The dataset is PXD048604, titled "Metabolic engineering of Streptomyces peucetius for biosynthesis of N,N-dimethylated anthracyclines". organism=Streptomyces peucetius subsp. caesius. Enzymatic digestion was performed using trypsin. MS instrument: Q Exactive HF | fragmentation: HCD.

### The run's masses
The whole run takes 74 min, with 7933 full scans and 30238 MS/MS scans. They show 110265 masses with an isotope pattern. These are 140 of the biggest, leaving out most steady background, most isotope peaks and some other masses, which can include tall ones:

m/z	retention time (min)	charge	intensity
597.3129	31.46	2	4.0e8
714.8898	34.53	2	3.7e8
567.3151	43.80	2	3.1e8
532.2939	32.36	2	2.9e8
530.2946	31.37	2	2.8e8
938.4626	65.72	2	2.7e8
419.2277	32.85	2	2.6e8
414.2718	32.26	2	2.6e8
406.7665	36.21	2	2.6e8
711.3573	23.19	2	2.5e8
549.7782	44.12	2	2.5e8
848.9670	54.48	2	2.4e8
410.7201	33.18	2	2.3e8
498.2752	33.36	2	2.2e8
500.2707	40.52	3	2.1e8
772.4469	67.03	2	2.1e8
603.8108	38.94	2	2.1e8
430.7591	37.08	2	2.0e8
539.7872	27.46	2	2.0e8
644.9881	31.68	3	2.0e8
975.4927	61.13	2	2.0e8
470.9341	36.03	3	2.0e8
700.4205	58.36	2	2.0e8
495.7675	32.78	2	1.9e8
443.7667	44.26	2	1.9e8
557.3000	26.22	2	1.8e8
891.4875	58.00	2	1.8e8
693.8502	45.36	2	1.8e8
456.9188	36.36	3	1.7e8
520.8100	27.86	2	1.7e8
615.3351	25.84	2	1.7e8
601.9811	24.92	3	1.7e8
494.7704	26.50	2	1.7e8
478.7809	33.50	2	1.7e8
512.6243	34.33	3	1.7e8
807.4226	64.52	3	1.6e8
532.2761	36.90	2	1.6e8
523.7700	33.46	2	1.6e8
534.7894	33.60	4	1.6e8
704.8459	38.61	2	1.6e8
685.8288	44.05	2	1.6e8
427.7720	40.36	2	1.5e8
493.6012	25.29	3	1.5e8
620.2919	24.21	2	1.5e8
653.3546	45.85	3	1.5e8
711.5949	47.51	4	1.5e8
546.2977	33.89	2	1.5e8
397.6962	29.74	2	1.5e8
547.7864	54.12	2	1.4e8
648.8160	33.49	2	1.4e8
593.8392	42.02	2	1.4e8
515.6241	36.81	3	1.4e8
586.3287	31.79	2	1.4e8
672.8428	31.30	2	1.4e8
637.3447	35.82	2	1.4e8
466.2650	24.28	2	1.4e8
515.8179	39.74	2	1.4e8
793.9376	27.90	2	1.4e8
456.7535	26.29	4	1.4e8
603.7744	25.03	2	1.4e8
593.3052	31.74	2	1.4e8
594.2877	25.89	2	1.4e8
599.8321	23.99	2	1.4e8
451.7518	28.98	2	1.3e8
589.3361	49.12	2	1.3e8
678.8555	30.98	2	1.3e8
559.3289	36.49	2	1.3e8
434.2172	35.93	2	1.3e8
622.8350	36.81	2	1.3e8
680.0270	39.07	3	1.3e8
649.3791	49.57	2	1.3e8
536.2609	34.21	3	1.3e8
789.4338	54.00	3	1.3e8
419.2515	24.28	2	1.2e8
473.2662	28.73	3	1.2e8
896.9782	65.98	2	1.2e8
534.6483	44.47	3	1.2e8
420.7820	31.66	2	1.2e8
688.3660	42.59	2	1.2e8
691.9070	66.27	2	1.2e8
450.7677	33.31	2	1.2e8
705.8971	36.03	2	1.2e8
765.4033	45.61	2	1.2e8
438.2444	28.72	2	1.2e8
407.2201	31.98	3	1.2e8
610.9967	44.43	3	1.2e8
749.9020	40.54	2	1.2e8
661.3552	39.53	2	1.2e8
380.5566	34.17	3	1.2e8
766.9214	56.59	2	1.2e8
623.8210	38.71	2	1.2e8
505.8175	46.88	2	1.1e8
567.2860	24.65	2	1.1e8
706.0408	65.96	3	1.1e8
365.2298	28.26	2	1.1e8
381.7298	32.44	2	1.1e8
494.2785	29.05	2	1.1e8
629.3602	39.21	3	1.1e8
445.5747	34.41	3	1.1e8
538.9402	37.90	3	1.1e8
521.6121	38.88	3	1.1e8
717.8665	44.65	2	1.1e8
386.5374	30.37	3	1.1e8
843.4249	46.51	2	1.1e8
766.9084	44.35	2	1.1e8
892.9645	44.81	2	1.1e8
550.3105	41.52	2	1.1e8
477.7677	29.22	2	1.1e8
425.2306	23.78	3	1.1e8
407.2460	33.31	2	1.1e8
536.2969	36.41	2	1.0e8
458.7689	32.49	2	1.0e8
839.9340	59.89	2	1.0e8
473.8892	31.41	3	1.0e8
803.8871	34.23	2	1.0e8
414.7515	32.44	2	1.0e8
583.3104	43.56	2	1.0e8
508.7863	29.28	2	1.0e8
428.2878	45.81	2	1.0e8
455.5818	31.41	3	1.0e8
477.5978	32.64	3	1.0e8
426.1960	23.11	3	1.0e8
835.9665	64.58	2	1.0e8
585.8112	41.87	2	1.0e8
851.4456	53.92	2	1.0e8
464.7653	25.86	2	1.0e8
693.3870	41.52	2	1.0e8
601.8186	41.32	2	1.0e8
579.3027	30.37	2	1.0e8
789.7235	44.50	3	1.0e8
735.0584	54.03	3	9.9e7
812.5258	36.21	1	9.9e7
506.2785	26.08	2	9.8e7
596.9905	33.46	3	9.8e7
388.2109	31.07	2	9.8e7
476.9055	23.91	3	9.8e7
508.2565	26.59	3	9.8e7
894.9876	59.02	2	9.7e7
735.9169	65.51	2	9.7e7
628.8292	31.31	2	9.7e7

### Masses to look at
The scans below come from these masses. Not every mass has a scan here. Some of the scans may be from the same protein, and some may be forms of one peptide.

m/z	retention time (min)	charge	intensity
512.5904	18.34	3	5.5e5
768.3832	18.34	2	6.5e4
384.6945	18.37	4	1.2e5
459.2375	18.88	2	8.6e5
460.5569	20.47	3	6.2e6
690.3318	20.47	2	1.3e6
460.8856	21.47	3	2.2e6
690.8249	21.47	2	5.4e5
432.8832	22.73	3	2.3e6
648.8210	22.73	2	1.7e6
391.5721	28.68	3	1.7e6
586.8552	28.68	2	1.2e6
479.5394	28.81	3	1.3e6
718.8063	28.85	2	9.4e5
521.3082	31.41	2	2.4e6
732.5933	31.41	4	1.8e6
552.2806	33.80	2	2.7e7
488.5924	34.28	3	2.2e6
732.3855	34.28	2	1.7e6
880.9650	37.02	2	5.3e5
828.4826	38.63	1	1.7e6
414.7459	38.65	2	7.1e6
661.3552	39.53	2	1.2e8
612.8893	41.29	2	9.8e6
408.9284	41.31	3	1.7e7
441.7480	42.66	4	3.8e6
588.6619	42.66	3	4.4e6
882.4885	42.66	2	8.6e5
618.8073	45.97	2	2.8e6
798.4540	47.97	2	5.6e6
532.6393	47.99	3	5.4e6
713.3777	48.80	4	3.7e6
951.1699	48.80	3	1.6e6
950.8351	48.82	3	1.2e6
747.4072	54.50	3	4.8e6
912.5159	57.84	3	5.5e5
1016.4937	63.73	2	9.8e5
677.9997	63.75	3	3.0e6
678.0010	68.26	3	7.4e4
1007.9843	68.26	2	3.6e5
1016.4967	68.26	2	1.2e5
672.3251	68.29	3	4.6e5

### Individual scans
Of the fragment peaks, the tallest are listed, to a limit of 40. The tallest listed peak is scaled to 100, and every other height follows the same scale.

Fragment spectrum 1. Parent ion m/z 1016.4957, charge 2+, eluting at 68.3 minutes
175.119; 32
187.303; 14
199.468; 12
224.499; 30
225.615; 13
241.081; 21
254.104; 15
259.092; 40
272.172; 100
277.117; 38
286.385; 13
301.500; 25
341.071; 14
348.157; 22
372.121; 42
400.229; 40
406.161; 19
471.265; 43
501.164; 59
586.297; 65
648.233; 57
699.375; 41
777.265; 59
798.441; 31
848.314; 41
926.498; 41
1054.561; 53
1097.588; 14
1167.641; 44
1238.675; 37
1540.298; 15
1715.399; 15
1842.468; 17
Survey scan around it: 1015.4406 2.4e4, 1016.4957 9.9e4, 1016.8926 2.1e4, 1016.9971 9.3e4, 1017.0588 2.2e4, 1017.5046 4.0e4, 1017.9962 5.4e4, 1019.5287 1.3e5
Proposed peptide: C[Carbamidomethyl]VEEFEALQQVLDAQPR
Estimated probability: 99%
Protein: Cell shape-determining protein MreB (mreB, A0ABY6IHJ0)
Identified fragments: 175.119: y(1) | 272.172: y(2) | 400.229: y(3) | 471.265: y(4) | 586.297: y(5) | 699.375: y(6) | 798.441: y(7) | 926.498: y(8) | 1054.561: y(9) | 1167.641: y(10) | 1238.675: y(11) | 241.081: int(EE-H2O) | 259.092: int(EE) | 277.117: int(EF) | 406.161: int(EEF)

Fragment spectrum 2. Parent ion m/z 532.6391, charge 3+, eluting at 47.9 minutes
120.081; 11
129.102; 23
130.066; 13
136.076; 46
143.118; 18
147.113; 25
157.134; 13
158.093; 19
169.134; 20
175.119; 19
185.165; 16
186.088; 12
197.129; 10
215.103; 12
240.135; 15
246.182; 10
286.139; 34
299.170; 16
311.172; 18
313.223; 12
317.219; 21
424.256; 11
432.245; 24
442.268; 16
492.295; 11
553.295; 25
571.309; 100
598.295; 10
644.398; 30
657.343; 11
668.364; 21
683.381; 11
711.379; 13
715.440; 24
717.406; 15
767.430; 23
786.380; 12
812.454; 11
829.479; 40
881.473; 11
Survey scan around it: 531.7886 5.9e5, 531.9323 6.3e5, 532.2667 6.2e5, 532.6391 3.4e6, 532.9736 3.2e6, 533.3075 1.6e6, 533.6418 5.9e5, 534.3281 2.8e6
Proposed peptide: KAIEEPVNAIVDAVK
Estimated probability: 99%
Protein: Cell shape-determining protein MreB (mreB, A0ABY6IHJ0)
Identified fragments: 147.113: y(1) | 246.182: y(2) | 317.219: y(3) | 432.245: y(4) | 644.398: y(6) | 715.440: y(7) | 829.479: y(8) | 313.223: b(3) | 442.268: b(4) | 571.309: b(5) | 668.364: b(6) | 767.430: b(7) | 881.473: b(8) | 129.102: y(1)-H2O | 812.454: y(8)-NH3 | 424.256: b(4)-H2O | 553.295: b(5)-H2O | 158.093: int(NA-CO) | 169.134: int(PV-CO) | 186.088: int(NA) | 197.129: int(PV) | 215.103: int(VD) | 286.139: int(VDA) | 299.170: int(NAI) | 311.172: int(PVN)

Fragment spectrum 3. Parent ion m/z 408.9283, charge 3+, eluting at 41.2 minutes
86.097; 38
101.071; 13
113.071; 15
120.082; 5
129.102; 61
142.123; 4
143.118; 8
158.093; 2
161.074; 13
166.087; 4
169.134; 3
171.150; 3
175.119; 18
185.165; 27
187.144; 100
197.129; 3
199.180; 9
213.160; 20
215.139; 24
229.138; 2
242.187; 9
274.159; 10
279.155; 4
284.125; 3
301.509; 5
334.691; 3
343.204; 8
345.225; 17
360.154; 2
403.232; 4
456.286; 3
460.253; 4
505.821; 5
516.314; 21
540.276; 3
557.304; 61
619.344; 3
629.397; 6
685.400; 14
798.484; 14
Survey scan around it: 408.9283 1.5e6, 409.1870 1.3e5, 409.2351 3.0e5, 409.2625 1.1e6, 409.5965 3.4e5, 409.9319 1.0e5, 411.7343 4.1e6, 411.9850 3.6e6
Proposed peptide: TLVLLKPDAVR
Estimated probability: 99%
Identified fragments: 175.119: y(1) | 345.225: y(3) | 460.253: y(4) | 557.304: y(5) | 279.155: y(5)²⁺ | 685.400: y(6) | 343.204: y(6)²⁺ | 798.484: y(7) | 456.286: y(8)²⁺ | 505.821: y(9)²⁺ | 215.139: b(2) | 158.093: y(1)-NH3 | 540.276: y(5)-NH3 | 334.691: y(6)-NH3²⁺ | 197.129: b(2)-H2O | 187.144: a(2) | 185.165: int(LV-CO) | 213.160: int(LV) | 242.187: int(LK) | 284.125: int(PDA) | 86.097: immonium L/I

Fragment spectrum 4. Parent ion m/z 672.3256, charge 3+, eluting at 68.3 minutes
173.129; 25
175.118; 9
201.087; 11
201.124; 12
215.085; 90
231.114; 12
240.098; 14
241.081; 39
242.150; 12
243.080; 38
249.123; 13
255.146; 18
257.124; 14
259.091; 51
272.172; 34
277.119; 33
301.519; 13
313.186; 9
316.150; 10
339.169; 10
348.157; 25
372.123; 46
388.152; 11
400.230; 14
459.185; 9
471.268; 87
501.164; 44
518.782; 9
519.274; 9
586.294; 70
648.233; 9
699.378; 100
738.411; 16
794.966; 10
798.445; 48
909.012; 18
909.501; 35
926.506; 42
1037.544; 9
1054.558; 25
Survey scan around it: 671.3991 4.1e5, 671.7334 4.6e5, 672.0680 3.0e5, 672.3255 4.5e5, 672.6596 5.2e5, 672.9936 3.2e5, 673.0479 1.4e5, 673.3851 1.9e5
Relative to scan 1, this peptide measures about 17.02 Da lighter. The peaks in common include that scan's y(2), y(3), y(4), y(5), y(6), y(7), y(8) and y(9).
Proposed peptide: C[Pyro-carbamidomethyl]VEEFEALQQVLDAQPR
Estimated probability: 75%
Protein: Cell shape-determining protein MreB (mreB, A0ABY6IHJ0), if the peptide is right
Identified fragments: 175.118: y(1) | 272.172: y(2) | 400.230: y(3) | 471.268: y(4) | 586.294: y(5) | 699.378: y(6) | 798.445: y(7) | 926.506: y(8) | 1054.558: y(9) | 243.080: b(2) | 372.123: b(3) | 501.164: b(4) | 648.233: b(5) | 255.146: y(2)-NH3 | 1037.544: y(9)-NH3 | 518.782: y(9)-H2O²⁺ | 519.274: y(9)-NH3²⁺ | 215.085: a(2) | 201.087: int(EA) | 241.081: int(EE-H2O) | 242.150: int(LQ) | 249.123: int(EF-CO) | 257.124: int(QQ) | 259.091: int(EE) | 277.119: int(EF) | 313.186: int(ALQ) | 348.157: int(FEA)

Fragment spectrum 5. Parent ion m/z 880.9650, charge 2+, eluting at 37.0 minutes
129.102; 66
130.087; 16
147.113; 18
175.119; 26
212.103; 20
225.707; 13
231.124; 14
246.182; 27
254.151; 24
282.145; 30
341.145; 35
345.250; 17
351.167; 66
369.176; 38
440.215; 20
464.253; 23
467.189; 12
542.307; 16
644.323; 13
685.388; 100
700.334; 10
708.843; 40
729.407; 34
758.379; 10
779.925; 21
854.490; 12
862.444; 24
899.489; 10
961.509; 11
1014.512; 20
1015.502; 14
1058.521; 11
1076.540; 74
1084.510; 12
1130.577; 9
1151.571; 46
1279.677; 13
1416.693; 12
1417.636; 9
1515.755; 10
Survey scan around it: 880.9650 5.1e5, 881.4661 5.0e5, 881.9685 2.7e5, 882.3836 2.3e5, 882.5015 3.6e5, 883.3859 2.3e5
Proposed peptide: no confident match

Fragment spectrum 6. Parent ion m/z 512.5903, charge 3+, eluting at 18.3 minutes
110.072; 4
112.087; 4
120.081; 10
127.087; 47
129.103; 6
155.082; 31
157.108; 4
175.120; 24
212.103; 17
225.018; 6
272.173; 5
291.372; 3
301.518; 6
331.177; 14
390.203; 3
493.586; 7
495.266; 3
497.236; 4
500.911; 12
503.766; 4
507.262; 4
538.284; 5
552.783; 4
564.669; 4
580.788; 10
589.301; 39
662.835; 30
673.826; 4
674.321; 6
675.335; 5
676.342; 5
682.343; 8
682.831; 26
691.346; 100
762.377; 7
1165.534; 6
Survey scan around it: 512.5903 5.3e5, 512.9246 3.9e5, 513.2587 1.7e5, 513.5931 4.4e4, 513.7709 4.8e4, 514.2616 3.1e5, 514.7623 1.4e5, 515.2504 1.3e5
Proposed peptide: GPGFGNNISHSHRR
Estimated probability: 90%
Protein: Large ribosomal subunit protein bL28 (rpmB, A0ABY6ICA8)
Identified fragments: 175.120: y(1) | 390.203: y(6)²⁺ | 503.766: y(8)²⁺ | 589.301: y(10)²⁺ | 662.835: y(11)²⁺ | 691.346: y(12)²⁺ | 493.586: y(13)³⁺ | 155.082: b(2) | 212.103: b(3) | 157.108: y(1)-H2O | 538.284: y(4)-NH3 | 762.377: y(6)-NH3 | 580.788: y(10)-NH3²⁺ | 682.343: y(12)-H2O²⁺ | 682.831: y(12)-NH3²⁺ | 127.087: a(2) | 110.072: immonium H | 112.087: immonium R-NH3 | 120.081: immonium F

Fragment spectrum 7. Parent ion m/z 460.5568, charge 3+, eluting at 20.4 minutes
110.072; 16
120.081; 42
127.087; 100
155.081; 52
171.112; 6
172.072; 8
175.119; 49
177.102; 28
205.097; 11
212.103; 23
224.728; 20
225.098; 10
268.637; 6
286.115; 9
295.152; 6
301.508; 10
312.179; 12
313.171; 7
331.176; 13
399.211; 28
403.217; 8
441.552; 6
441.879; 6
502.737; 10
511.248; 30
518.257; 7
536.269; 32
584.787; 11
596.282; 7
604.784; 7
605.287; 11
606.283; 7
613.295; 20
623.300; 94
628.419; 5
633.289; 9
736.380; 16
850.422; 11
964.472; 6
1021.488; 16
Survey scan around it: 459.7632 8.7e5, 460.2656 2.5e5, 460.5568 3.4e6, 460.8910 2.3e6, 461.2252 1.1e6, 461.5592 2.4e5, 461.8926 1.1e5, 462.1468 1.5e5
Relative to scan 6, the neutral mass is about 156.10 Da lighter. Recurring here: scan 6's b(2), b(3) and y(1). Moved by the same mass, divided by the ion's charge: scan 6's y(10)²⁺ to 511.248 (y(9)²⁺ here), y(11)²⁺ to 584.787 (y(10)²⁺ here), y(12)²⁺ to 613.295 (y(11)²⁺ here), y(13)³⁺ to 441.552 (y(12)³⁺ here).
Proposed peptide: GPGFGNNISHSHR
Estimated probability: 99%
Protein: Large ribosomal subunit protein bL28 (rpmB, A0ABY6ICA8)
Identified fragments: 175.119: y(1) | 312.179: y(2) | 399.211: y(3) | 536.269: y(4) | 268.637: y(4)²⁺ | 623.300: y(5) | 736.380: y(6) | 850.422: y(7) | 964.472: y(8) | 1021.488: y(9) | 511.248: y(9)²⁺ | 584.787: y(10)²⁺ | 613.295: y(11)²⁺ | 441.552: y(12)³⁺ | 155.081: b(2) | 212.103: b(3) | 295.152: y(2)-NH3 | 518.257: y(4)-H2O | 605.287: y(5)-H2O | 502.737: y(9)-NH3²⁺ | 604.784: y(11)-NH3²⁺ | 127.087: a(2) | 172.072: int(GN) | 177.102: int(GF-CO) | 205.097: int(GF) | 225.098: int(SH) | 286.115: int(GNN) | 110.072: immonium H | 120.081: immonium F

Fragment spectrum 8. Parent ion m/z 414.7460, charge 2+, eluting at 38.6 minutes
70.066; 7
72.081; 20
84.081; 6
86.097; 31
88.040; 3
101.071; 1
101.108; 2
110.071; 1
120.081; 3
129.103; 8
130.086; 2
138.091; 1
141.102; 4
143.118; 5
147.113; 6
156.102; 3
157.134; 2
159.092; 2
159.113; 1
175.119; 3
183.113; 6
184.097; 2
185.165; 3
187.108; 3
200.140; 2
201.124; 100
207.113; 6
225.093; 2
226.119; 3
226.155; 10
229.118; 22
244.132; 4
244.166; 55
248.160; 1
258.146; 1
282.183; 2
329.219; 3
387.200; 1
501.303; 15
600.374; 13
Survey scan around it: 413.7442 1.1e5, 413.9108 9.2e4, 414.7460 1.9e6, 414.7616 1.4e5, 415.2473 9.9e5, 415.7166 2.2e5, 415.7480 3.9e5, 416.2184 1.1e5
Proposed peptide: DLVSGLPK
Estimated probability: 98%
Protein: Cell shape-determining protein MreB (mreB, A0ABY6IHJ0)
Identified fragments: 147.113: y(1) | 244.166: y(2) | 501.303: y(5) | 600.374: y(6) | 229.118: b(2) | 129.103: y(1)-H2O | 130.086: y(1)-NH3 | 226.155: y(2)-H2O | 88.040: a(1) | 201.124: a(2) | 159.113: int(VS-CO) | 187.108: int(VS) | 258.146: int(SGL) | 70.066: immonium P | 72.081: immonium V | 84.081: immonium K-NH3 | 86.097: immonium L/I | 101.108: immonium K

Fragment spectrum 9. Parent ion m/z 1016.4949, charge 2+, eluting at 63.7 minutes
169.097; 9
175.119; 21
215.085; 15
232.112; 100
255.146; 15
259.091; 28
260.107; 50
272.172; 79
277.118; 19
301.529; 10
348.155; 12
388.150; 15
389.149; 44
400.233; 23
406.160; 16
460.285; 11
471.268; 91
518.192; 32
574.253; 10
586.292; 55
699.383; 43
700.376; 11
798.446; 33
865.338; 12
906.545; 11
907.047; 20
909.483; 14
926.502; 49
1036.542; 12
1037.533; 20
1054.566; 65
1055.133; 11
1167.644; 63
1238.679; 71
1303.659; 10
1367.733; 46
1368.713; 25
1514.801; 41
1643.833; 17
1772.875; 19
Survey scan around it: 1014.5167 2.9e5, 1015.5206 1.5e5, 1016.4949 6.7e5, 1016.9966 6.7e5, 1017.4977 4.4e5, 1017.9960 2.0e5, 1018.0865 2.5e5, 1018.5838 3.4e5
The same precursor as scan 1, but 5 min earlier. Shared peaks include scan 1's y(4), y(5), y(6), y(7), y(8), y(9), y(10) and y(11).
Proposed peptide: C[Carbamidomethyl]VEEFEALQQVLDAQPR
Estimated probability: 99%
Protein: Cell shape-determining protein MreB (mreB, A0ABY6IHJ0)
Identified fragments: 175.119: y(1) | 272.172: y(2) | 400.233: y(3) | 471.268: y(4) | 586.292: y(5) | 699.383: y(6) | 798.446: y(7) | 926.502: y(8) | 1054.566: y(9) | 1167.644: y(10) | 1238.679: y(11) | 1367.733: y(12) | 1514.801: y(13) | 1643.833: y(14) | 1772.875: y(15) | 260.107: b(2) | 389.149: b(3) | 518.192: b(4) | 865.338: b(7) | 255.146: y(2)-NH3 | 909.483: y(8)-NH3 | 1036.542: y(9)-H2O | 1037.533: y(9)-NH3 | 232.112: a(2) | 259.091: int(EE) | 277.118: int(EF) | 348.155: int(FEA) | 388.150: int(EEF-H2O) | 406.160: int(EEF)

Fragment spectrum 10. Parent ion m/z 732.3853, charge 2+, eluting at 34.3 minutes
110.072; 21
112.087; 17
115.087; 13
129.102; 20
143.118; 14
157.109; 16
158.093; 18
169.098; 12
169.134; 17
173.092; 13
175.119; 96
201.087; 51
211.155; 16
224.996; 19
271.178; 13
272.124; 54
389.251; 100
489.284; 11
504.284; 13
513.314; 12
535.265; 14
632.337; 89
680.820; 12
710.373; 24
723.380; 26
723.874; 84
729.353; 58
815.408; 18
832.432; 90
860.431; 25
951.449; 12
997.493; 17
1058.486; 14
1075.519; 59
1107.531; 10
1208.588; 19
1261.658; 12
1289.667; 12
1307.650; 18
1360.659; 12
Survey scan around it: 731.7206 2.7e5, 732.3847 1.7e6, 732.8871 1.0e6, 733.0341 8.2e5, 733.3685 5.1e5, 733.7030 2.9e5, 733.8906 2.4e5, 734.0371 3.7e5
Proposed peptide: RVTGVGFDQDTLR
Estimated probability: 99%
Protein: Trk system potassium uptake protein TrkA (OGH68_28050, A0ABY6ID54)
Identified fragments: 175.119: y(1) | 389.251: y(3) | 504.284: y(4) | 632.337: y(5) | 951.449: y(8) | 1107.531: y(10) | 1208.588: y(11) | 1307.650: y(12) | 513.314: b(5) | 832.432: b(8) | 1075.519: b(10) | 1289.667: b(12) | 157.109: y(1)-H2O | 158.093: y(1)-NH3 | 271.178: y(2)-NH3 | 729.353: y(6)-H2O | 815.408: b(8)-NH3 | 1058.486: b(10)-NH3 | 1261.658: a(12) | 723.380: prec-H2O²⁺ | 723.874: prec-NH3²⁺ | 112.087: immonium R-NH3
Looks chimeric with: AEAVLNAAPPHEHPLDTVC[Carbamidomethyl]R (3+), giving 201.087: b(2) | 272.124: b(3) | 535.265: y(4) | 860.431: y(7) | 997.493: y(8)

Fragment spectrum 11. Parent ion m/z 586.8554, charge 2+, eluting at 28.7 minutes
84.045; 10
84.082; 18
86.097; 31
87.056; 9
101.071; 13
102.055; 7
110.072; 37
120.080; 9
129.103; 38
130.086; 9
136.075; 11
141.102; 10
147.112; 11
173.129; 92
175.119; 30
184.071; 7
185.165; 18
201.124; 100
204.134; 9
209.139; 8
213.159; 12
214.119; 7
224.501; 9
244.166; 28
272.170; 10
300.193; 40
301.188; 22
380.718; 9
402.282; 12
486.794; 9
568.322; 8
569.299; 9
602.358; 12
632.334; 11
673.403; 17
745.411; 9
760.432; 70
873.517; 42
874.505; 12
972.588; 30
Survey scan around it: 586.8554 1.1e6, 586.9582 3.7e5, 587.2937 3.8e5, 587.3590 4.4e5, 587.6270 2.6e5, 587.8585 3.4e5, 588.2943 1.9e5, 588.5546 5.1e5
Proposed peptide: TVVISAAEVRK
Estimated probability: 99%
Protein: Cell shape-determining protein MreB (mreB, A0ABY6IHJ0)
Identified fragments: 147.112: y(1) | 402.282: y(3) | 602.358: y(5) | 673.403: y(6) | 760.432: y(7) | 380.718: y(7)²⁺ | 873.517: y(8) | 972.588: y(9) | 486.794: y(9)²⁺ | 201.124: b(2) | 300.193: b(3) | 129.103: y(1)-H2O | 130.086: y(1)-NH3 | 173.129: a(2) | 185.165: int(VI-CO) | 213.159: int(VI) | 84.045: immonium E-H2O | 84.082: immonium K-NH3 | 86.097: immonium L/I | 102.055: immonium E

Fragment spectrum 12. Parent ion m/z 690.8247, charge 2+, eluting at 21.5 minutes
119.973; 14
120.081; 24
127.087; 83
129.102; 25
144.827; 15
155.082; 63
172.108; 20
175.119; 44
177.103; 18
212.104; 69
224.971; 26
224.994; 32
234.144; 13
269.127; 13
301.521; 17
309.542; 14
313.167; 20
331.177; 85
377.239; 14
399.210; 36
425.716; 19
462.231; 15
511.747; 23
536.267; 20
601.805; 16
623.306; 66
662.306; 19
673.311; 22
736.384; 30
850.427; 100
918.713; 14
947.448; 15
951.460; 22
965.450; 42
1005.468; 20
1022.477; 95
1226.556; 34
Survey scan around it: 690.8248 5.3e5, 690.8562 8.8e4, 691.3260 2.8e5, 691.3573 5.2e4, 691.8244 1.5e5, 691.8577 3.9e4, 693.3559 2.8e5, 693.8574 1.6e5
Relative to scan 7, the neutral mass is about 0.99 Da heavier. Shared peaks include that scan's b(2), b(3), y(1), y(3), y(4), y(5), y(6) and y(7). Moved by the same mass, divided by the ion's charge: scan 7's y(8) to 965.450, y(9) to 1022.477, y(9)²⁺ to 511.747.
Proposed peptide: GPGFGN[Deamidated]NISHSHR
Estimated probability: 99%
Protein: Large ribosomal subunit protein bL28 (rpmB, A0ABY6ICA8)
Identified fragments: 175.119: y(1) | 399.210: y(3) | 536.267: y(4) | 623.306: y(5) | 736.384: y(6) | 850.427: y(7) | 425.716: y(7)²⁺ | 965.450: y(8) | 1022.477: y(9) | 511.747: y(9)²⁺ | 1226.556: y(11) | 662.306: y(12)²⁺ | 155.082: b(2) | 212.104: b(3) | 947.448: y(8)-H2O | 1005.468: y(9)-NH3 | 127.087: a(2) | 120.081: immonium F

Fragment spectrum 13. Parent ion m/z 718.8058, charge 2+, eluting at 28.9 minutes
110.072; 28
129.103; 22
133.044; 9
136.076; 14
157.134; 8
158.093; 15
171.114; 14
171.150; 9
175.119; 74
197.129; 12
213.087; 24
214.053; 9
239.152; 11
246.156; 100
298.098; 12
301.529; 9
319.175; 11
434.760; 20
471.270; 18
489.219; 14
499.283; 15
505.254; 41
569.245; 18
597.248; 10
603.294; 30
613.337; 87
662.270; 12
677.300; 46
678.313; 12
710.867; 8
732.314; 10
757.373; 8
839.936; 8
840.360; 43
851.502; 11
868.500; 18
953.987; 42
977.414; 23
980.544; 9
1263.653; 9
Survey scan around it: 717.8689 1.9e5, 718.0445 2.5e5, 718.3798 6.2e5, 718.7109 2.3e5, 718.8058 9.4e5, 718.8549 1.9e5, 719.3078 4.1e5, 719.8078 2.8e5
Proposed peptide: IGEC[Carbamidomethyl]HYGDWSGR
Estimated probability: 99%
Protein: MSMEG_4193 family putative phosphomutase (OGH68_07005, A0ABY6I2N2)
Identified fragments: 175.119: y(1) | 319.175: y(3) | 505.254: y(4) | 677.300: y(6) | 840.360: y(7) | 977.414: y(8) | 489.219: y(8)²⁺ | 662.270: y(11)²⁺ | 171.114: b(2) | 597.248: b(5) | 158.093: y(1)-NH3 | 110.072: immonium H | 133.044: immonium C(cam) | 136.076: immonium Y

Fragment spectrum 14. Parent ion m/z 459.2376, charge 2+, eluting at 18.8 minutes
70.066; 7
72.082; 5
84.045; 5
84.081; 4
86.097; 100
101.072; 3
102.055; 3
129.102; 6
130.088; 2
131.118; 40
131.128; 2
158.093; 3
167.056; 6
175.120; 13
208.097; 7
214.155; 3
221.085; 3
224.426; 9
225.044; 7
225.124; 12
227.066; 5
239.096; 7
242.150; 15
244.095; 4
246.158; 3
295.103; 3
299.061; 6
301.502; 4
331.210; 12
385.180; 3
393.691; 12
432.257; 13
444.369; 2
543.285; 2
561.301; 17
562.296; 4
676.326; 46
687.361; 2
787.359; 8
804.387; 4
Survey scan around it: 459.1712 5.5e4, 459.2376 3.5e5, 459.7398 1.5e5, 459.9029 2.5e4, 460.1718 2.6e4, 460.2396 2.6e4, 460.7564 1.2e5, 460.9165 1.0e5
Proposed peptide: LQDETGVR
Estimated probability: 99%
Protein: Trk system potassium uptake protein TrkA (OGH68_28050, A0ABY6ID54)
Identified fragments: 175.120: y(1) | 331.210: y(3) | 432.257: y(4) | 561.301: y(5) | 676.326: y(6) | 804.387: y(7) | 242.150: b(2) | 158.093: y(1)-NH3 | 543.285: y(5)-H2O | 787.359: y(7)-NH3 | 393.691: y(7)-H2O²⁺ | 225.124: b(2)-NH3 | 214.155: a(2) | 244.095: int(QD) | 72.082: immonium V | 84.045: immonium E-H2O | 86.097: immonium L/I | 101.072: immonium Q | 102.055: immonium E

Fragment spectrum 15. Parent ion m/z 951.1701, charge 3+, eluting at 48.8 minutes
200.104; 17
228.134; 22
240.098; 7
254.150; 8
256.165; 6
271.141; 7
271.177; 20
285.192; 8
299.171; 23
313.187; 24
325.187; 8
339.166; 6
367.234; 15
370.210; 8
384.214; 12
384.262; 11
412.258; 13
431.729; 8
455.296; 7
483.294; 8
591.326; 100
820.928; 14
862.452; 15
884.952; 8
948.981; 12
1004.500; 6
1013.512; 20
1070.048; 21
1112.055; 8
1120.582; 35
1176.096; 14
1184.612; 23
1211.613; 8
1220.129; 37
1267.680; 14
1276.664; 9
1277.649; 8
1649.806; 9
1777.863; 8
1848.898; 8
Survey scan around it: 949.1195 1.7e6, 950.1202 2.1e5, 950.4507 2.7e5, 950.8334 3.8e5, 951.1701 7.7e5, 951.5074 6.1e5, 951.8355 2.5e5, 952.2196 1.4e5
Proposed peptide: VGAALAQTLEQQGHTVAVVDRDPTAFR via the M+1 peak
Estimated probability: 99%
Protein: Trk system potassium uptake protein TrkA (OGH68_28050, A0ABY6ID54)
Identified fragments: 591.326: y(5) | 862.452: y(7) | 431.729: y(7)²⁺ | 820.928: y(15)²⁺ | 884.952: y(16)²⁺ | 948.981: y(17)²⁺ | 1013.512: y(18)²⁺ | 1070.048: y(19)²⁺ | 1120.582: y(20)²⁺ | 1184.612: y(21)²⁺ | 1220.129: y(22)²⁺ | 1276.664: y(23)²⁺ | 228.134: b(3) | 299.171: b(4) | 412.258: b(5) | 483.294: b(6) | 1267.680: b(13) | 1004.500: y(18)-H2O²⁺ | 1112.055: y(20)-NH3²⁺ | 1176.096: y(21)-NH3²⁺ | 1211.613: y(22)-NH3²⁺ | 271.177: a(4) | 384.262: a(5) | 455.296: a(6) | 200.104: int(AQ) | 256.165: int(AAL) | 313.187: int(LAQ)

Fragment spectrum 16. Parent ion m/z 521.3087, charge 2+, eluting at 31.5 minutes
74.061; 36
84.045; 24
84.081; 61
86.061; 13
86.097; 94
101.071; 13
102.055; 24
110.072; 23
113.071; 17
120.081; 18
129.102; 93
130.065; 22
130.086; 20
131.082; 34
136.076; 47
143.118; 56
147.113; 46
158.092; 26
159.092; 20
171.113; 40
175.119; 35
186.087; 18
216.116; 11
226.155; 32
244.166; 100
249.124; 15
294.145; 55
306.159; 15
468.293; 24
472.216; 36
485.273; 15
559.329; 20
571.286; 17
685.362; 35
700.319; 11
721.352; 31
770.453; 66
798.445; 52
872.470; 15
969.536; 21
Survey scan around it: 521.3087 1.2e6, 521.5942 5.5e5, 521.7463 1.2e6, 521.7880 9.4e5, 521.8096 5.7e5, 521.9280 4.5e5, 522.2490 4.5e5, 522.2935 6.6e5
Proposed peptide: GRDLVSGLPK
Estimated probability: 90%
Protein: Cell shape-determining protein MreB (mreB, A0ABY6IHJ0)
Identified fragments: 147.113: y(1) | 244.166: y(2) | 685.362: b(7) | 798.445: b(8) | 129.102: y(1)-H2O | 130.086: y(1)-NH3 | 226.155: y(2)-H2O | 306.159: b(6)-NH3²⁺ | 770.453: a(8) | 84.081: immonium K-NH3 | 86.097: immonium L/I

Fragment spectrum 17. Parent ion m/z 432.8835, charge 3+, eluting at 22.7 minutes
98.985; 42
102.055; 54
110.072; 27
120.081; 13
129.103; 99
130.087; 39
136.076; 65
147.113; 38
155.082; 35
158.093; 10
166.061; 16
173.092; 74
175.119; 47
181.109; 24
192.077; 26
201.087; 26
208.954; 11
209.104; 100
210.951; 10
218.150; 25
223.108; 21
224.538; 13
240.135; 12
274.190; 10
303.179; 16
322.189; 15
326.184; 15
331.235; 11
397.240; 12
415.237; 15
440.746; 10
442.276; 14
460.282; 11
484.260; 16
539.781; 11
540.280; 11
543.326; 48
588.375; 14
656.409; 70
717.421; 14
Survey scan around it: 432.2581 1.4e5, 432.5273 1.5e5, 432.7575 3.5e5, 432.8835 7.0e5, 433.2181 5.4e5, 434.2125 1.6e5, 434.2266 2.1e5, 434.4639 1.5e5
Proposed peptide: AEESYEKEIAK
Estimated probability: 99%
Identified fragments: 147.113: y(1) | 218.150: y(2) | 331.235: y(3) | 460.282: y(4) | 588.375: y(5) | 717.421: y(6) | 440.746: y(7)²⁺ | 484.260: y(8)²⁺ | 201.087: b(2) | 129.103: y(1)-H2O | 130.087: y(1)-NH3 | 539.781: y(9)-H2O²⁺ | 173.092: a(2) | 102.055: immonium E | 136.076: immonium Y | 540.280: y(9)-H2O²⁺ iso1

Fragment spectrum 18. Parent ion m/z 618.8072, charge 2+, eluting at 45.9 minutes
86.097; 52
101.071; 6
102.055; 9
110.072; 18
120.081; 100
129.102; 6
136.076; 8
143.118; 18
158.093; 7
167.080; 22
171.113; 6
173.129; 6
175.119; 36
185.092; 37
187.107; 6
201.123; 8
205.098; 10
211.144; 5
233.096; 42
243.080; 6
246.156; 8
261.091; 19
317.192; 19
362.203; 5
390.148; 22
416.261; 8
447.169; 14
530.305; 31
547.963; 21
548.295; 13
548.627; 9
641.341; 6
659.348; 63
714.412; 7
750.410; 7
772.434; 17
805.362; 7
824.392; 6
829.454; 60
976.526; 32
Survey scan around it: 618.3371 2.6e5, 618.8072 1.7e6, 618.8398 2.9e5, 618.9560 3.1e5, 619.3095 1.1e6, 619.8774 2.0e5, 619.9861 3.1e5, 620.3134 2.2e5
Proposed peptide: EMFGIENVAAR
Estimated probability: 99%
Protein: Trk system potassium uptake protein TrkA (OGH68_28050, A0ABY6ID54)
Identified fragments: 175.119: y(1) | 246.156: y(2) | 317.192: y(3) | 416.261: y(4) | 530.305: y(5) | 659.348: y(6) | 772.434: y(7) | 829.454: y(8) | 976.526: y(9) | 261.091: b(2) | 158.093: y(1)-NH3 | 641.341: y(6)-H2O | 243.080: b(2)-H2O | 390.148: b(3)-H2O | 447.169: b(4)-H2O | 102.055: a(1) | 233.096: a(2) | 143.118: int(GI-CO) | 171.113: int(GI) | 205.098: int(FG) | 86.097: immonium L/I | 120.081: immonium F

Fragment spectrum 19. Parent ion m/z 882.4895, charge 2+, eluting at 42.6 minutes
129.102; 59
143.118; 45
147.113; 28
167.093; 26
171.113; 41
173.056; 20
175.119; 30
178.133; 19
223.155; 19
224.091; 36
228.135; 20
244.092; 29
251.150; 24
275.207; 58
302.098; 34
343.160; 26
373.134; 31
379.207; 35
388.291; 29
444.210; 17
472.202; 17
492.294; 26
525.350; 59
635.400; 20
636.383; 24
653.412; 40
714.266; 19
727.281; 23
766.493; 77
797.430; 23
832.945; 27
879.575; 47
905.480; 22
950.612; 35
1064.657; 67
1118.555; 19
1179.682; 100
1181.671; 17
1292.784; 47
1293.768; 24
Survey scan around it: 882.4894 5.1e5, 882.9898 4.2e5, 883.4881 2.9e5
Proposed peptide: VAGDELDNAIIQHIKK
Estimated probability: 99%
Protein: Cell shape-determining protein MreB (mreB, A0ABY6IHJ0)
Identified fragments: 147.113: y(1) | 275.207: y(2) | 388.291: y(3) | 525.350: y(4) | 653.412: y(5) | 766.493: y(6) | 879.575: y(7) | 950.612: y(8) | 1064.657: y(9) | 1179.682: y(10) | 797.430: y(14)²⁺ | 832.945: y(15)²⁺ | 171.113: b(2) | 228.135: b(3) | 343.160: b(4) | 472.202: b(5) | 129.102: y(1)-H2O | 636.383: y(5)-NH3 | 143.118: a(2) | 444.210: a(5) | 173.056: int(GD) | 223.155: int(HI-CO) | 244.092: int(AGD) | 251.150: int(HI) | 302.098: int(GDE) | 373.134: int(AGDE) | 379.207: int(IQH) | 492.294: int(IIQH)

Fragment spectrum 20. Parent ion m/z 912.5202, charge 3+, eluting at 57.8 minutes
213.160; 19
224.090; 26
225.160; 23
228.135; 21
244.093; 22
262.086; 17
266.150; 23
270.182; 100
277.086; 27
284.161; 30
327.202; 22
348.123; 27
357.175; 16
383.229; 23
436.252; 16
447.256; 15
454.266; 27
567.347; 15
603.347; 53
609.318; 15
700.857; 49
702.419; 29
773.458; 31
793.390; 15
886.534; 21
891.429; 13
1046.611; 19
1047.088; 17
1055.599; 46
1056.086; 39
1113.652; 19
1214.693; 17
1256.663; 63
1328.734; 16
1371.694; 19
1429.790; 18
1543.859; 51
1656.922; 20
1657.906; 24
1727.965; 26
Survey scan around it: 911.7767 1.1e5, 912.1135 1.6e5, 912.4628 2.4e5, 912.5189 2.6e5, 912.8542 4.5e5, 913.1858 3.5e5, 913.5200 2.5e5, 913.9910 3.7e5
Proposed peptide: GIVLNEPSVVAINTNTGGILAVGAEAKK
Estimated probability: 90%
Protein: Cell shape-determining protein MreB (mreB, A0ABY6IHJ0)
Identified fragments: 603.347: y(6) | 702.419: y(7) | 773.458: y(8) | 886.534: y(9) | 1113.652: y(12) | 1214.693: y(13) | 1328.734: y(14) | 1429.790: y(15) | 1543.859: y(16) | 1656.922: y(17) | 1727.965: y(18) | 1055.599: y(22)²⁺ | 270.182: b(3) | 1046.611: y(22)-H2O²⁺ | 1047.088: y(22)-NH3²⁺ | 609.318: b(6)-NH3 | 213.160: int(IV) | 228.135: int(LN) | 244.093: int(NE) | 266.150: int(PSV-H2O) | 284.161: int(PSV) | 327.202: int(VLN) | 357.175: int(LNE) | 383.229: int(PSVV) | 454.266: int(PSVVA) | 567.347: int(PSVVAI)

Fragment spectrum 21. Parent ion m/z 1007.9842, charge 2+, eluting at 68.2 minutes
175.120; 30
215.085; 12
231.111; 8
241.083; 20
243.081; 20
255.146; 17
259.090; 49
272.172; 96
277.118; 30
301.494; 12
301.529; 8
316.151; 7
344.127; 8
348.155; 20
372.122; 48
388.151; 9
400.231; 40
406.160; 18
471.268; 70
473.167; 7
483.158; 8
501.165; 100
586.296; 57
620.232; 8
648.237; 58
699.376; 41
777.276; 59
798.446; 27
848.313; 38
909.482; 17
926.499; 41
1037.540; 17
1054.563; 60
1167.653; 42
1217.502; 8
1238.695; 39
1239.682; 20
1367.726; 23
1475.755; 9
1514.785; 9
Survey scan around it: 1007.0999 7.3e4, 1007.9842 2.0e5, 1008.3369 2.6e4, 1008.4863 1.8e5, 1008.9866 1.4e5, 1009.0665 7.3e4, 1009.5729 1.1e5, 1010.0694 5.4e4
Relative to scan 9, this peptide measures about 17.02 Da lighter. Recurring here: that scan's y(6), y(7), y(8), y(9), y(10), y(11), y(12) and y(13). Shifted by that mass: scan 9's b(2) to 243.081, b(3) to 372.122, b(4) to 501.165, b(7) to 848.313.
Proposed peptide: C[Pyro-carbamidomethyl]VEEFEALQQVLDAQPR
Estimated probability: 75%
Protein: Cell shape-determining protein MreB (mreB, A0ABY6IHJ0), if the peptide is right
Identified fragments: 175.120: y(1) | 272.172: y(2) | 400.231: y(3) | 471.268: y(4) | 586.296: y(5) | 699.376: y(6) | 798.446: y(7) | 926.499: y(8) | 1054.563: y(9) | 1167.653: y(10) | 1238.695: y(11) | 1367.726: y(12) | 1514.785: y(13) | 243.081: b(2) | 372.122: b(3) | 501.165: b(4) | 648.237: b(5) | 777.276: b(6) | 848.313: b(7) | 1217.502: b(10) | 255.146: y(2)-NH3 | 909.482: y(8)-NH3 | 1037.540: y(9)-NH3 | 483.158: b(4)-H2O | 215.085: a(2) | 344.127: a(3) | 473.167: a(4) | 241.083: int(EE-H2O) | 259.090: int(EE) | 277.118: int(EF) | 348.155: int(FEA) | 388.151: int(EEF-H2O) | 406.160: int(EEF)

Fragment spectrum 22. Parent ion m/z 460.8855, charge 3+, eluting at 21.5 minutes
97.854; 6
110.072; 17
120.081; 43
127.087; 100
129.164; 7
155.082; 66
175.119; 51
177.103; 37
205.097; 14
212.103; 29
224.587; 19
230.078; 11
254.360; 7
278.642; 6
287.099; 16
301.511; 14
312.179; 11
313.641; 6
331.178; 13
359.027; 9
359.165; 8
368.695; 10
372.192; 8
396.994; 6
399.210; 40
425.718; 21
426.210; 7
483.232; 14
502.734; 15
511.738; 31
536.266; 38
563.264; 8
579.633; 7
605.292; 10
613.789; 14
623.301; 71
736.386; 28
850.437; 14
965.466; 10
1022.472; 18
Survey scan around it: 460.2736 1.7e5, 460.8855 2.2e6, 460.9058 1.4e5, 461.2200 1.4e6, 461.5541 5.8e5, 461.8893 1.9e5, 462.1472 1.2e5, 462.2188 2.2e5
The same neutral mass as scan 12, in a different charge state and at about the same time. Shared peaks include that scan's y(4), y(5), y(6), y(7), y(7)²⁺, y(8), y(9) and y(9)²⁺.
Proposed peptide: GPGFGN[Deamidated]NISHSHR
Estimated probability: 90%
Next best: GPGFGNN[Deamidated]ISHSHR (confidence 5%)
Positional isomers that this scan does not fully resolve.
Protein: Large ribosomal subunit protein bL28 (rpmB, A0ABY6ICA8)
Identified fragments, assuming the first: 175.119: y(1) | 312.179: y(2) | 399.210: y(3) | 536.266: y(4) | 623.301: y(5) | 736.386: y(6) | 368.695: y(6)²⁺ | 850.437: y(7) | 425.718: y(7)²⁺ | 965.466: y(8) | 483.232: y(8)²⁺ | 1022.472: y(9) | 511.738: y(9)²⁺ | 613.789: y(11)²⁺ | 155.082: b(2) | 212.103: b(3) | 359.165: b(4) | 605.292: y(5)-H2O | 502.734: y(9)-H2O²⁺ | 127.087: a(2) | 331.178: a(4) | 177.103: int(GF-CO) | 205.097: int(GF) | 230.078: int(N[Deamidated]N) | 287.099: int(GN[Deamidated]N) | 110.072: immonium H | 120.081: immonium F

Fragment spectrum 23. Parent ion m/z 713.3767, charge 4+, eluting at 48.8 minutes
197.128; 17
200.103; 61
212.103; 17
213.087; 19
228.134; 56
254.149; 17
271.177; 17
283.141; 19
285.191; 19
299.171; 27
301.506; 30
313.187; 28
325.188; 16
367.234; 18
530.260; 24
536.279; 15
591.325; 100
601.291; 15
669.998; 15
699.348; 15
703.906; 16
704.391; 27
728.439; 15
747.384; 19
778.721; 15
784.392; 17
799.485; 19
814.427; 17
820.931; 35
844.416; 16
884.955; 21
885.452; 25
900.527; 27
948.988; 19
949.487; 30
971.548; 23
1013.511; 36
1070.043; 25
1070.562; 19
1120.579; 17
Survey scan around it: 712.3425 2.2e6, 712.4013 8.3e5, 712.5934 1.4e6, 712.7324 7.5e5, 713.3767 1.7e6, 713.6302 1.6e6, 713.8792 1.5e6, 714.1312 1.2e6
Proposed peptide: VGAALAQTLEQQGHTVAVVDRDPTAFR
Estimated probability: 90%
Protein: Trk system potassium uptake protein TrkA (OGH68_28050, A0ABY6ID54)
Identified fragments: 591.325: y(5) | 820.931: y(15)²⁺ | 884.955: y(16)²⁺ | 948.988: y(17)²⁺ | 1013.511: y(18)²⁺ | 1070.043: y(19)²⁺ | 1120.579: y(20)²⁺ | 747.384: y(20)³⁺ | 228.134: b(3) | 299.171: b(4) | 530.260: y(9)-NH3²⁺ | 271.177: a(4) | 200.103: int(GAA) | 313.187: int(LAQ) | 885.452: y(16)²⁺ iso1 | 949.487: y(17)²⁺ iso1

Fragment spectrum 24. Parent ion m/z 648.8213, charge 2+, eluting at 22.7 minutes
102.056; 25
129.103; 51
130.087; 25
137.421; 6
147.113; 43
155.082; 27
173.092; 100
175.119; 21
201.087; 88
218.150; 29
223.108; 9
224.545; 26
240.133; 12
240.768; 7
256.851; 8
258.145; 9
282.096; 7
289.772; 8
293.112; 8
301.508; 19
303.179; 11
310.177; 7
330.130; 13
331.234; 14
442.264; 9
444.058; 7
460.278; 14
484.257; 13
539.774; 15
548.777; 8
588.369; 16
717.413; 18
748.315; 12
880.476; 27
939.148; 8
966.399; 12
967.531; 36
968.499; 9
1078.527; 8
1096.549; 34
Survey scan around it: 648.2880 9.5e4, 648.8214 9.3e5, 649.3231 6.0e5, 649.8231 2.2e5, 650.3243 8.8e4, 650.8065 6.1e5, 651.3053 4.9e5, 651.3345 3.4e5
Same neutral mass as scan 17, in a different charge state and at about the same time. Shared peaks include scan 17's b(2), y(1), y(2), y(3), y(4), y(5), y(6) and y(8)²⁺.
Proposed peptide: AEESYEKEIAK
Estimated probability: 99%
Identified fragments: 147.113: y(1) | 218.150: y(2) | 331.234: y(3) | 460.278: y(4) | 588.369: y(5) | 717.413: y(6) | 880.476: y(7) | 484.257: y(8)²⁺ | 1096.549: y(9) | 548.777: y(9)²⁺ | 201.087: b(2) | 330.130: b(3) | 966.399: b(8) | 129.103: y(1)-H2O | 130.087: y(1)-NH3 | 442.264: y(4)-H2O | 1078.527: y(9)-H2O | 539.774: y(9)-H2O²⁺ | 173.092: a(2) | 240.133: int(EK-H2O) | 258.145: int(EK) | 293.112: int(YE) | 102.056: immonium E

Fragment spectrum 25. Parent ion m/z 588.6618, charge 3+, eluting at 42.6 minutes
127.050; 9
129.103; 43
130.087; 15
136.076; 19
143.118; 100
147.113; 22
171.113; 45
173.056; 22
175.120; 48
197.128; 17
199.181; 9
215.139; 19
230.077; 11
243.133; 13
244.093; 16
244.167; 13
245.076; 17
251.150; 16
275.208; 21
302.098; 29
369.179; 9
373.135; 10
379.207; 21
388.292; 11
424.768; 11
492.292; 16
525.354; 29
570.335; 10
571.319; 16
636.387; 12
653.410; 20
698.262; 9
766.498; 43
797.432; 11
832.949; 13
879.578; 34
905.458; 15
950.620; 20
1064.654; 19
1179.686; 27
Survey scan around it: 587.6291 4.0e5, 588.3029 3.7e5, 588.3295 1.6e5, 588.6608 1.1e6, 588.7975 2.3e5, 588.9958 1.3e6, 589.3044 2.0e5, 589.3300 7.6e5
Same neutral mass as scan 19, at another charge and at about the same time. Recurring here: that scan's y(5), y(6), y(7), y(8), y(9), y(10), y(14)²⁺ and y(15)²⁺.
Proposed peptide: VAGDELDNAIIQHIKK
Estimated probability: 99%
Protein: Cell shape-determining protein MreB (mreB, A0ABY6IHJ0)
Identified fragments: 147.113: y(1) | 275.208: y(2) | 388.292: y(3) | 525.354: y(4) | 653.410: y(5) | 766.498: y(6) | 879.578: y(7) | 950.620: y(8) | 1064.654: y(9) | 1179.686: y(10) | 797.432: y(14)²⁺ | 832.949: y(15)²⁺ | 171.113: b(2) | 129.103: y(1)-H2O | 130.087: y(1)-NH3 | 636.387: y(5)-NH3 | 143.118: a(2) | 173.056: int(GD) | 215.139: int(EL-CO) | 230.077: int(DN) | 243.133: int(EL) | 244.093: int(AGD) | 245.076: int(DE) | 251.150: int(HI) | 302.098: int(GDE) | 373.135: int(AGDE) | 379.207: int(IQH) | 492.292: int(IIQH)

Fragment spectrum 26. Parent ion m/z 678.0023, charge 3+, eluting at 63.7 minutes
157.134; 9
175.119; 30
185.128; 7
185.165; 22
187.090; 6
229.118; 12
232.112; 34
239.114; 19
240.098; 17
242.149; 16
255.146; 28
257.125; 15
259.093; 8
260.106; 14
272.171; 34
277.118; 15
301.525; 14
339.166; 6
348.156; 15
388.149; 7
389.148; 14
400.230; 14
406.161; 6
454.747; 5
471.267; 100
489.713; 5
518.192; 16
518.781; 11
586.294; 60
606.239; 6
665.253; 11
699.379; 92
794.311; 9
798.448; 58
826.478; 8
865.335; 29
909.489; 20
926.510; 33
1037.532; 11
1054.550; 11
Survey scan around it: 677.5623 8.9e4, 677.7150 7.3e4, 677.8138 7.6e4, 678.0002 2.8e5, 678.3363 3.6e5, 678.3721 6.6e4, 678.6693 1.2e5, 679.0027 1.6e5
Same neutral mass as scan 1, at another charge, but 5 min earlier. Recurring here: that scan's y(1), y(2), y(3), y(4), y(5), y(6), y(7) and y(8).
Proposed peptide: C[Carbamidomethyl]VEEFEALQQVLDAQPR
Estimated probability: 99%
Protein: Cell shape-determining protein MreB (mreB, A0ABY6IHJ0)
Identified fragments: 175.119: y(1) | 272.171: y(2) | 400.230: y(3) | 471.267: y(4) | 586.294: y(5) | 699.379: y(6) | 798.448: y(7) | 926.510: y(8) | 260.106: b(2) | 389.148: b(3) | 518.192: b(4) | 665.253: b(5) | 865.335: b(7) | 255.146: y(2)-NH3 | 454.747: y(8)-H2O²⁺ | 1037.532: y(9)-NH3 | 518.781: y(9)-H2O²⁺ | 232.112: a(2) | 157.134: int(AL-CO) | 185.128: int(AL) | 229.118: int(VE) | 242.149: int(LQ) | 257.125: int(QQ) | 259.093: int(EE) | 277.118: int(EF) | 348.156: int(FEA) | 388.149: int(EEF-H2O) | 406.161: int(EEF)

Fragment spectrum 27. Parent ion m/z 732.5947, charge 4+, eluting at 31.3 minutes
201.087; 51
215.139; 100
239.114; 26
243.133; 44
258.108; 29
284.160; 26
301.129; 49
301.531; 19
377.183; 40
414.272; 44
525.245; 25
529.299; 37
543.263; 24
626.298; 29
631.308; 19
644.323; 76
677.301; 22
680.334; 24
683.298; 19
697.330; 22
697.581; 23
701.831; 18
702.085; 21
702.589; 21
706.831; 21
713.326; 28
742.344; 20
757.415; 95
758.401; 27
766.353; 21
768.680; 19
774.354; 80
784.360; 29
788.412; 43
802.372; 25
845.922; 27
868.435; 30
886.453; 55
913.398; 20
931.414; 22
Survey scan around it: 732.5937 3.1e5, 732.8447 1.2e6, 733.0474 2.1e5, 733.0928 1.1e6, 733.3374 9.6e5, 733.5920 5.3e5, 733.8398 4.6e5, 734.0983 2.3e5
Proposed peptide: no reliable match

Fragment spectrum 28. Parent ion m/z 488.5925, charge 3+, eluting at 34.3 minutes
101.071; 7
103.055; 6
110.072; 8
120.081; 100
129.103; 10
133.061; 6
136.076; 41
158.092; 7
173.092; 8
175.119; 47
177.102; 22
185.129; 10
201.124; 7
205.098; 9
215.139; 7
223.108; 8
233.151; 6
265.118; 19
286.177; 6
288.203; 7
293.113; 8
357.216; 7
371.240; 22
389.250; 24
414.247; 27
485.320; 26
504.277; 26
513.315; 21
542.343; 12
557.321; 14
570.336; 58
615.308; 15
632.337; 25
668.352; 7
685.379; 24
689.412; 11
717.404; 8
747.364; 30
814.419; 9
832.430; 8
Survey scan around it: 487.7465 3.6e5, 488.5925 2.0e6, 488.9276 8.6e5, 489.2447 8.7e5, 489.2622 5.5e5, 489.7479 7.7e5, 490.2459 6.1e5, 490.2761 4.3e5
The same neutral mass as scan 10, in a different charge state and at about the same time. The peaks in common include that scan's b(5), b(8), y(1), y(3), y(4) and y(5).
Proposed peptide: RVTGVGFDQDTLR
Estimated probability: 99%
Protein: Trk system potassium uptake protein TrkA (OGH68_28050, A0ABY6ID54)
Identified fragments: 175.119: y(1) | 288.203: y(2) | 389.250: y(3) | 504.277: y(4) | 632.337: y(5) | 747.364: y(6) | 414.247: b(4) | 513.315: b(5) | 570.336: b(6) | 717.404: b(7) | 832.430: b(8) | 158.092: y(1)-NH3 | 371.240: y(3)-H2O | 615.308: y(5)-NH3 | 120.081: b(2)-NH3²⁺ | 814.419: b(8)-H2O | 485.320: a(5) | 542.343: a(6) | 689.412: a(7) | 177.102: int(GF-CO) | 201.124: int(VT) | 205.098: int(GF) | 215.139: int(TL) | 357.216: int(VTGV) | 101.071: immonium Q

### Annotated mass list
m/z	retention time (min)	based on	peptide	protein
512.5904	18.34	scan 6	GPGFGNNISHSHRR	rpmB
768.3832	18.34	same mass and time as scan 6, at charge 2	GPGFGNNISHSHRR	rpmB
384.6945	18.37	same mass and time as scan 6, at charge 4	GPGFGNNISHSHRR	rpmB
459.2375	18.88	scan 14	LQDETGVR	Trk system potassium uptake protein TrkA (A0ABY6ID54)
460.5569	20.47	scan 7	GPGFGNNISHSHR	rpmB
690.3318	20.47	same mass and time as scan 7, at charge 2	GPGFGNNISHSHR	rpmB
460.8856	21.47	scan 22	GPGFGN[Deamidated]NISHSHR (site uncertain)	rpmB
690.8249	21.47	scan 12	GPGFGN[Deamidated]NISHSHR	rpmB
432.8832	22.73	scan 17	AEESYEKEIAK	-
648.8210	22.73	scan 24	AEESYEKEIAK	-
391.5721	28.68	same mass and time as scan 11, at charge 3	TVVISAAEVRK	mreB
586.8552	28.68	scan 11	TVVISAAEVRK	mreB
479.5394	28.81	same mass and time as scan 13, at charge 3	IGEC[Carbamidomethyl]HYGDWSGR	MSMEG_4193 family putative phosphomutase (A0ABY6I2N2)
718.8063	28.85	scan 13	IGEC[Carbamidomethyl]HYGDWSGR	MSMEG_4193 family putative phosphomutase (A0ABY6I2N2)
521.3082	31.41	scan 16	GRDLVSGLPK	mreB
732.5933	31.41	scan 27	unknown	-
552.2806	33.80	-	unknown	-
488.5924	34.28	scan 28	RVTGVGFDQDTLR	Trk system potassium uptake protein TrkA (A0ABY6ID54)
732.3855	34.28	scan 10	RVTGVGFDQDTLR	Trk system potassium uptake protein TrkA (A0ABY6ID54)
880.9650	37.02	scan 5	unknown	-
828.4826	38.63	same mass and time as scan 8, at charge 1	DLVSGLPK	mreB
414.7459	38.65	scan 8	DLVSGLPK	mreB
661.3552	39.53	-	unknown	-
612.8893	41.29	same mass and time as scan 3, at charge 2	TLVLLKPDAVR	-
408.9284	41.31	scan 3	TLVLLKPDAVR	-
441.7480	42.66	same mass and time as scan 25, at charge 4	VAGDELDNAIIQHIKK	mreB
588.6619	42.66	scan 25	VAGDELDNAIIQHIKK	mreB
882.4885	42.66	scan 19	VAGDELDNAIIQHIKK	mreB
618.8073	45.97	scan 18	EMFGIENVAAR	Trk system potassium uptake protein TrkA (A0ABY6ID54)
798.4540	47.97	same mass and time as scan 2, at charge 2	KAIEEPVNAIVDAVK	mreB
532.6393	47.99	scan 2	KAIEEPVNAIVDAVK	mreB
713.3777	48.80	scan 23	VGAALAQTLEQQGHTVAVVDRDPTAFR	Trk system potassium uptake protein TrkA (A0ABY6ID54)
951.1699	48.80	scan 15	VGAALAQTLEQQGHTVAVVDRDPTAFR via the M+1 peak	Trk system potassium uptake protein TrkA (A0ABY6ID54)
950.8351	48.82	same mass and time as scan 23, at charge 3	VGAALAQTLEQQGHTVAVVDRDPTAFR	Trk system potassium uptake protein TrkA (A0ABY6ID54)
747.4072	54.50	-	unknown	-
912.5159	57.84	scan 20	GIVLNEPSVVAINTNTGGILAVGAEAKK	mreB
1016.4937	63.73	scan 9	C[Carbamidomethyl]VEEFEALQQVLDAQPR	mreB
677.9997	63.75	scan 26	C[Carbamidomethyl]VEEFEALQQVLDAQPR	mreB
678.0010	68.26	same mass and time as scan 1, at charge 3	C[Carbamidomethyl]VEEFEALQQVLDAQPR	mreB
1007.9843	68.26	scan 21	C[Pyro-carbamidomethyl]VEEFEALQQVLDAQPR (uncertain)	mreB, if the peptide is right
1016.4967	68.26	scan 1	C[Carbamidomethyl]VEEFEALQQVLDAQPR	mreB
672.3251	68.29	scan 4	C[Pyro-carbamidomethyl]VEEFEALQQVLDAQPR (uncertain)	mreB, if the peptide is right

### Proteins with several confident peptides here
- Scans 1, 2, 8, 9, 11, 16, 19, 20, 25 and 26: 7 peptides of Cell shape-determining protein MreB (mreB, A0ABY6IHJ0). These scans cover residues 25-52, 179-194, 228-262 and 322-338 of its 339 residues. Scans 4 and 21 may belong here too.
- Scans 6, 7, 12 and 22: 2 peptides of Large ribosomal subunit protein bL28 (rpmB, A0ABY6ICA8). These scans cover residues 11-24 of its 61 residues.
- Scans 10, 14, 15, 18, 23 and 28: 4 peptides of Trk system potassium uptake protein TrkA (OGH68_28050, A0ABY6ID54). These scans cover residues 11-37, 47-59, 88-98 and 165-172 of its 222 residues.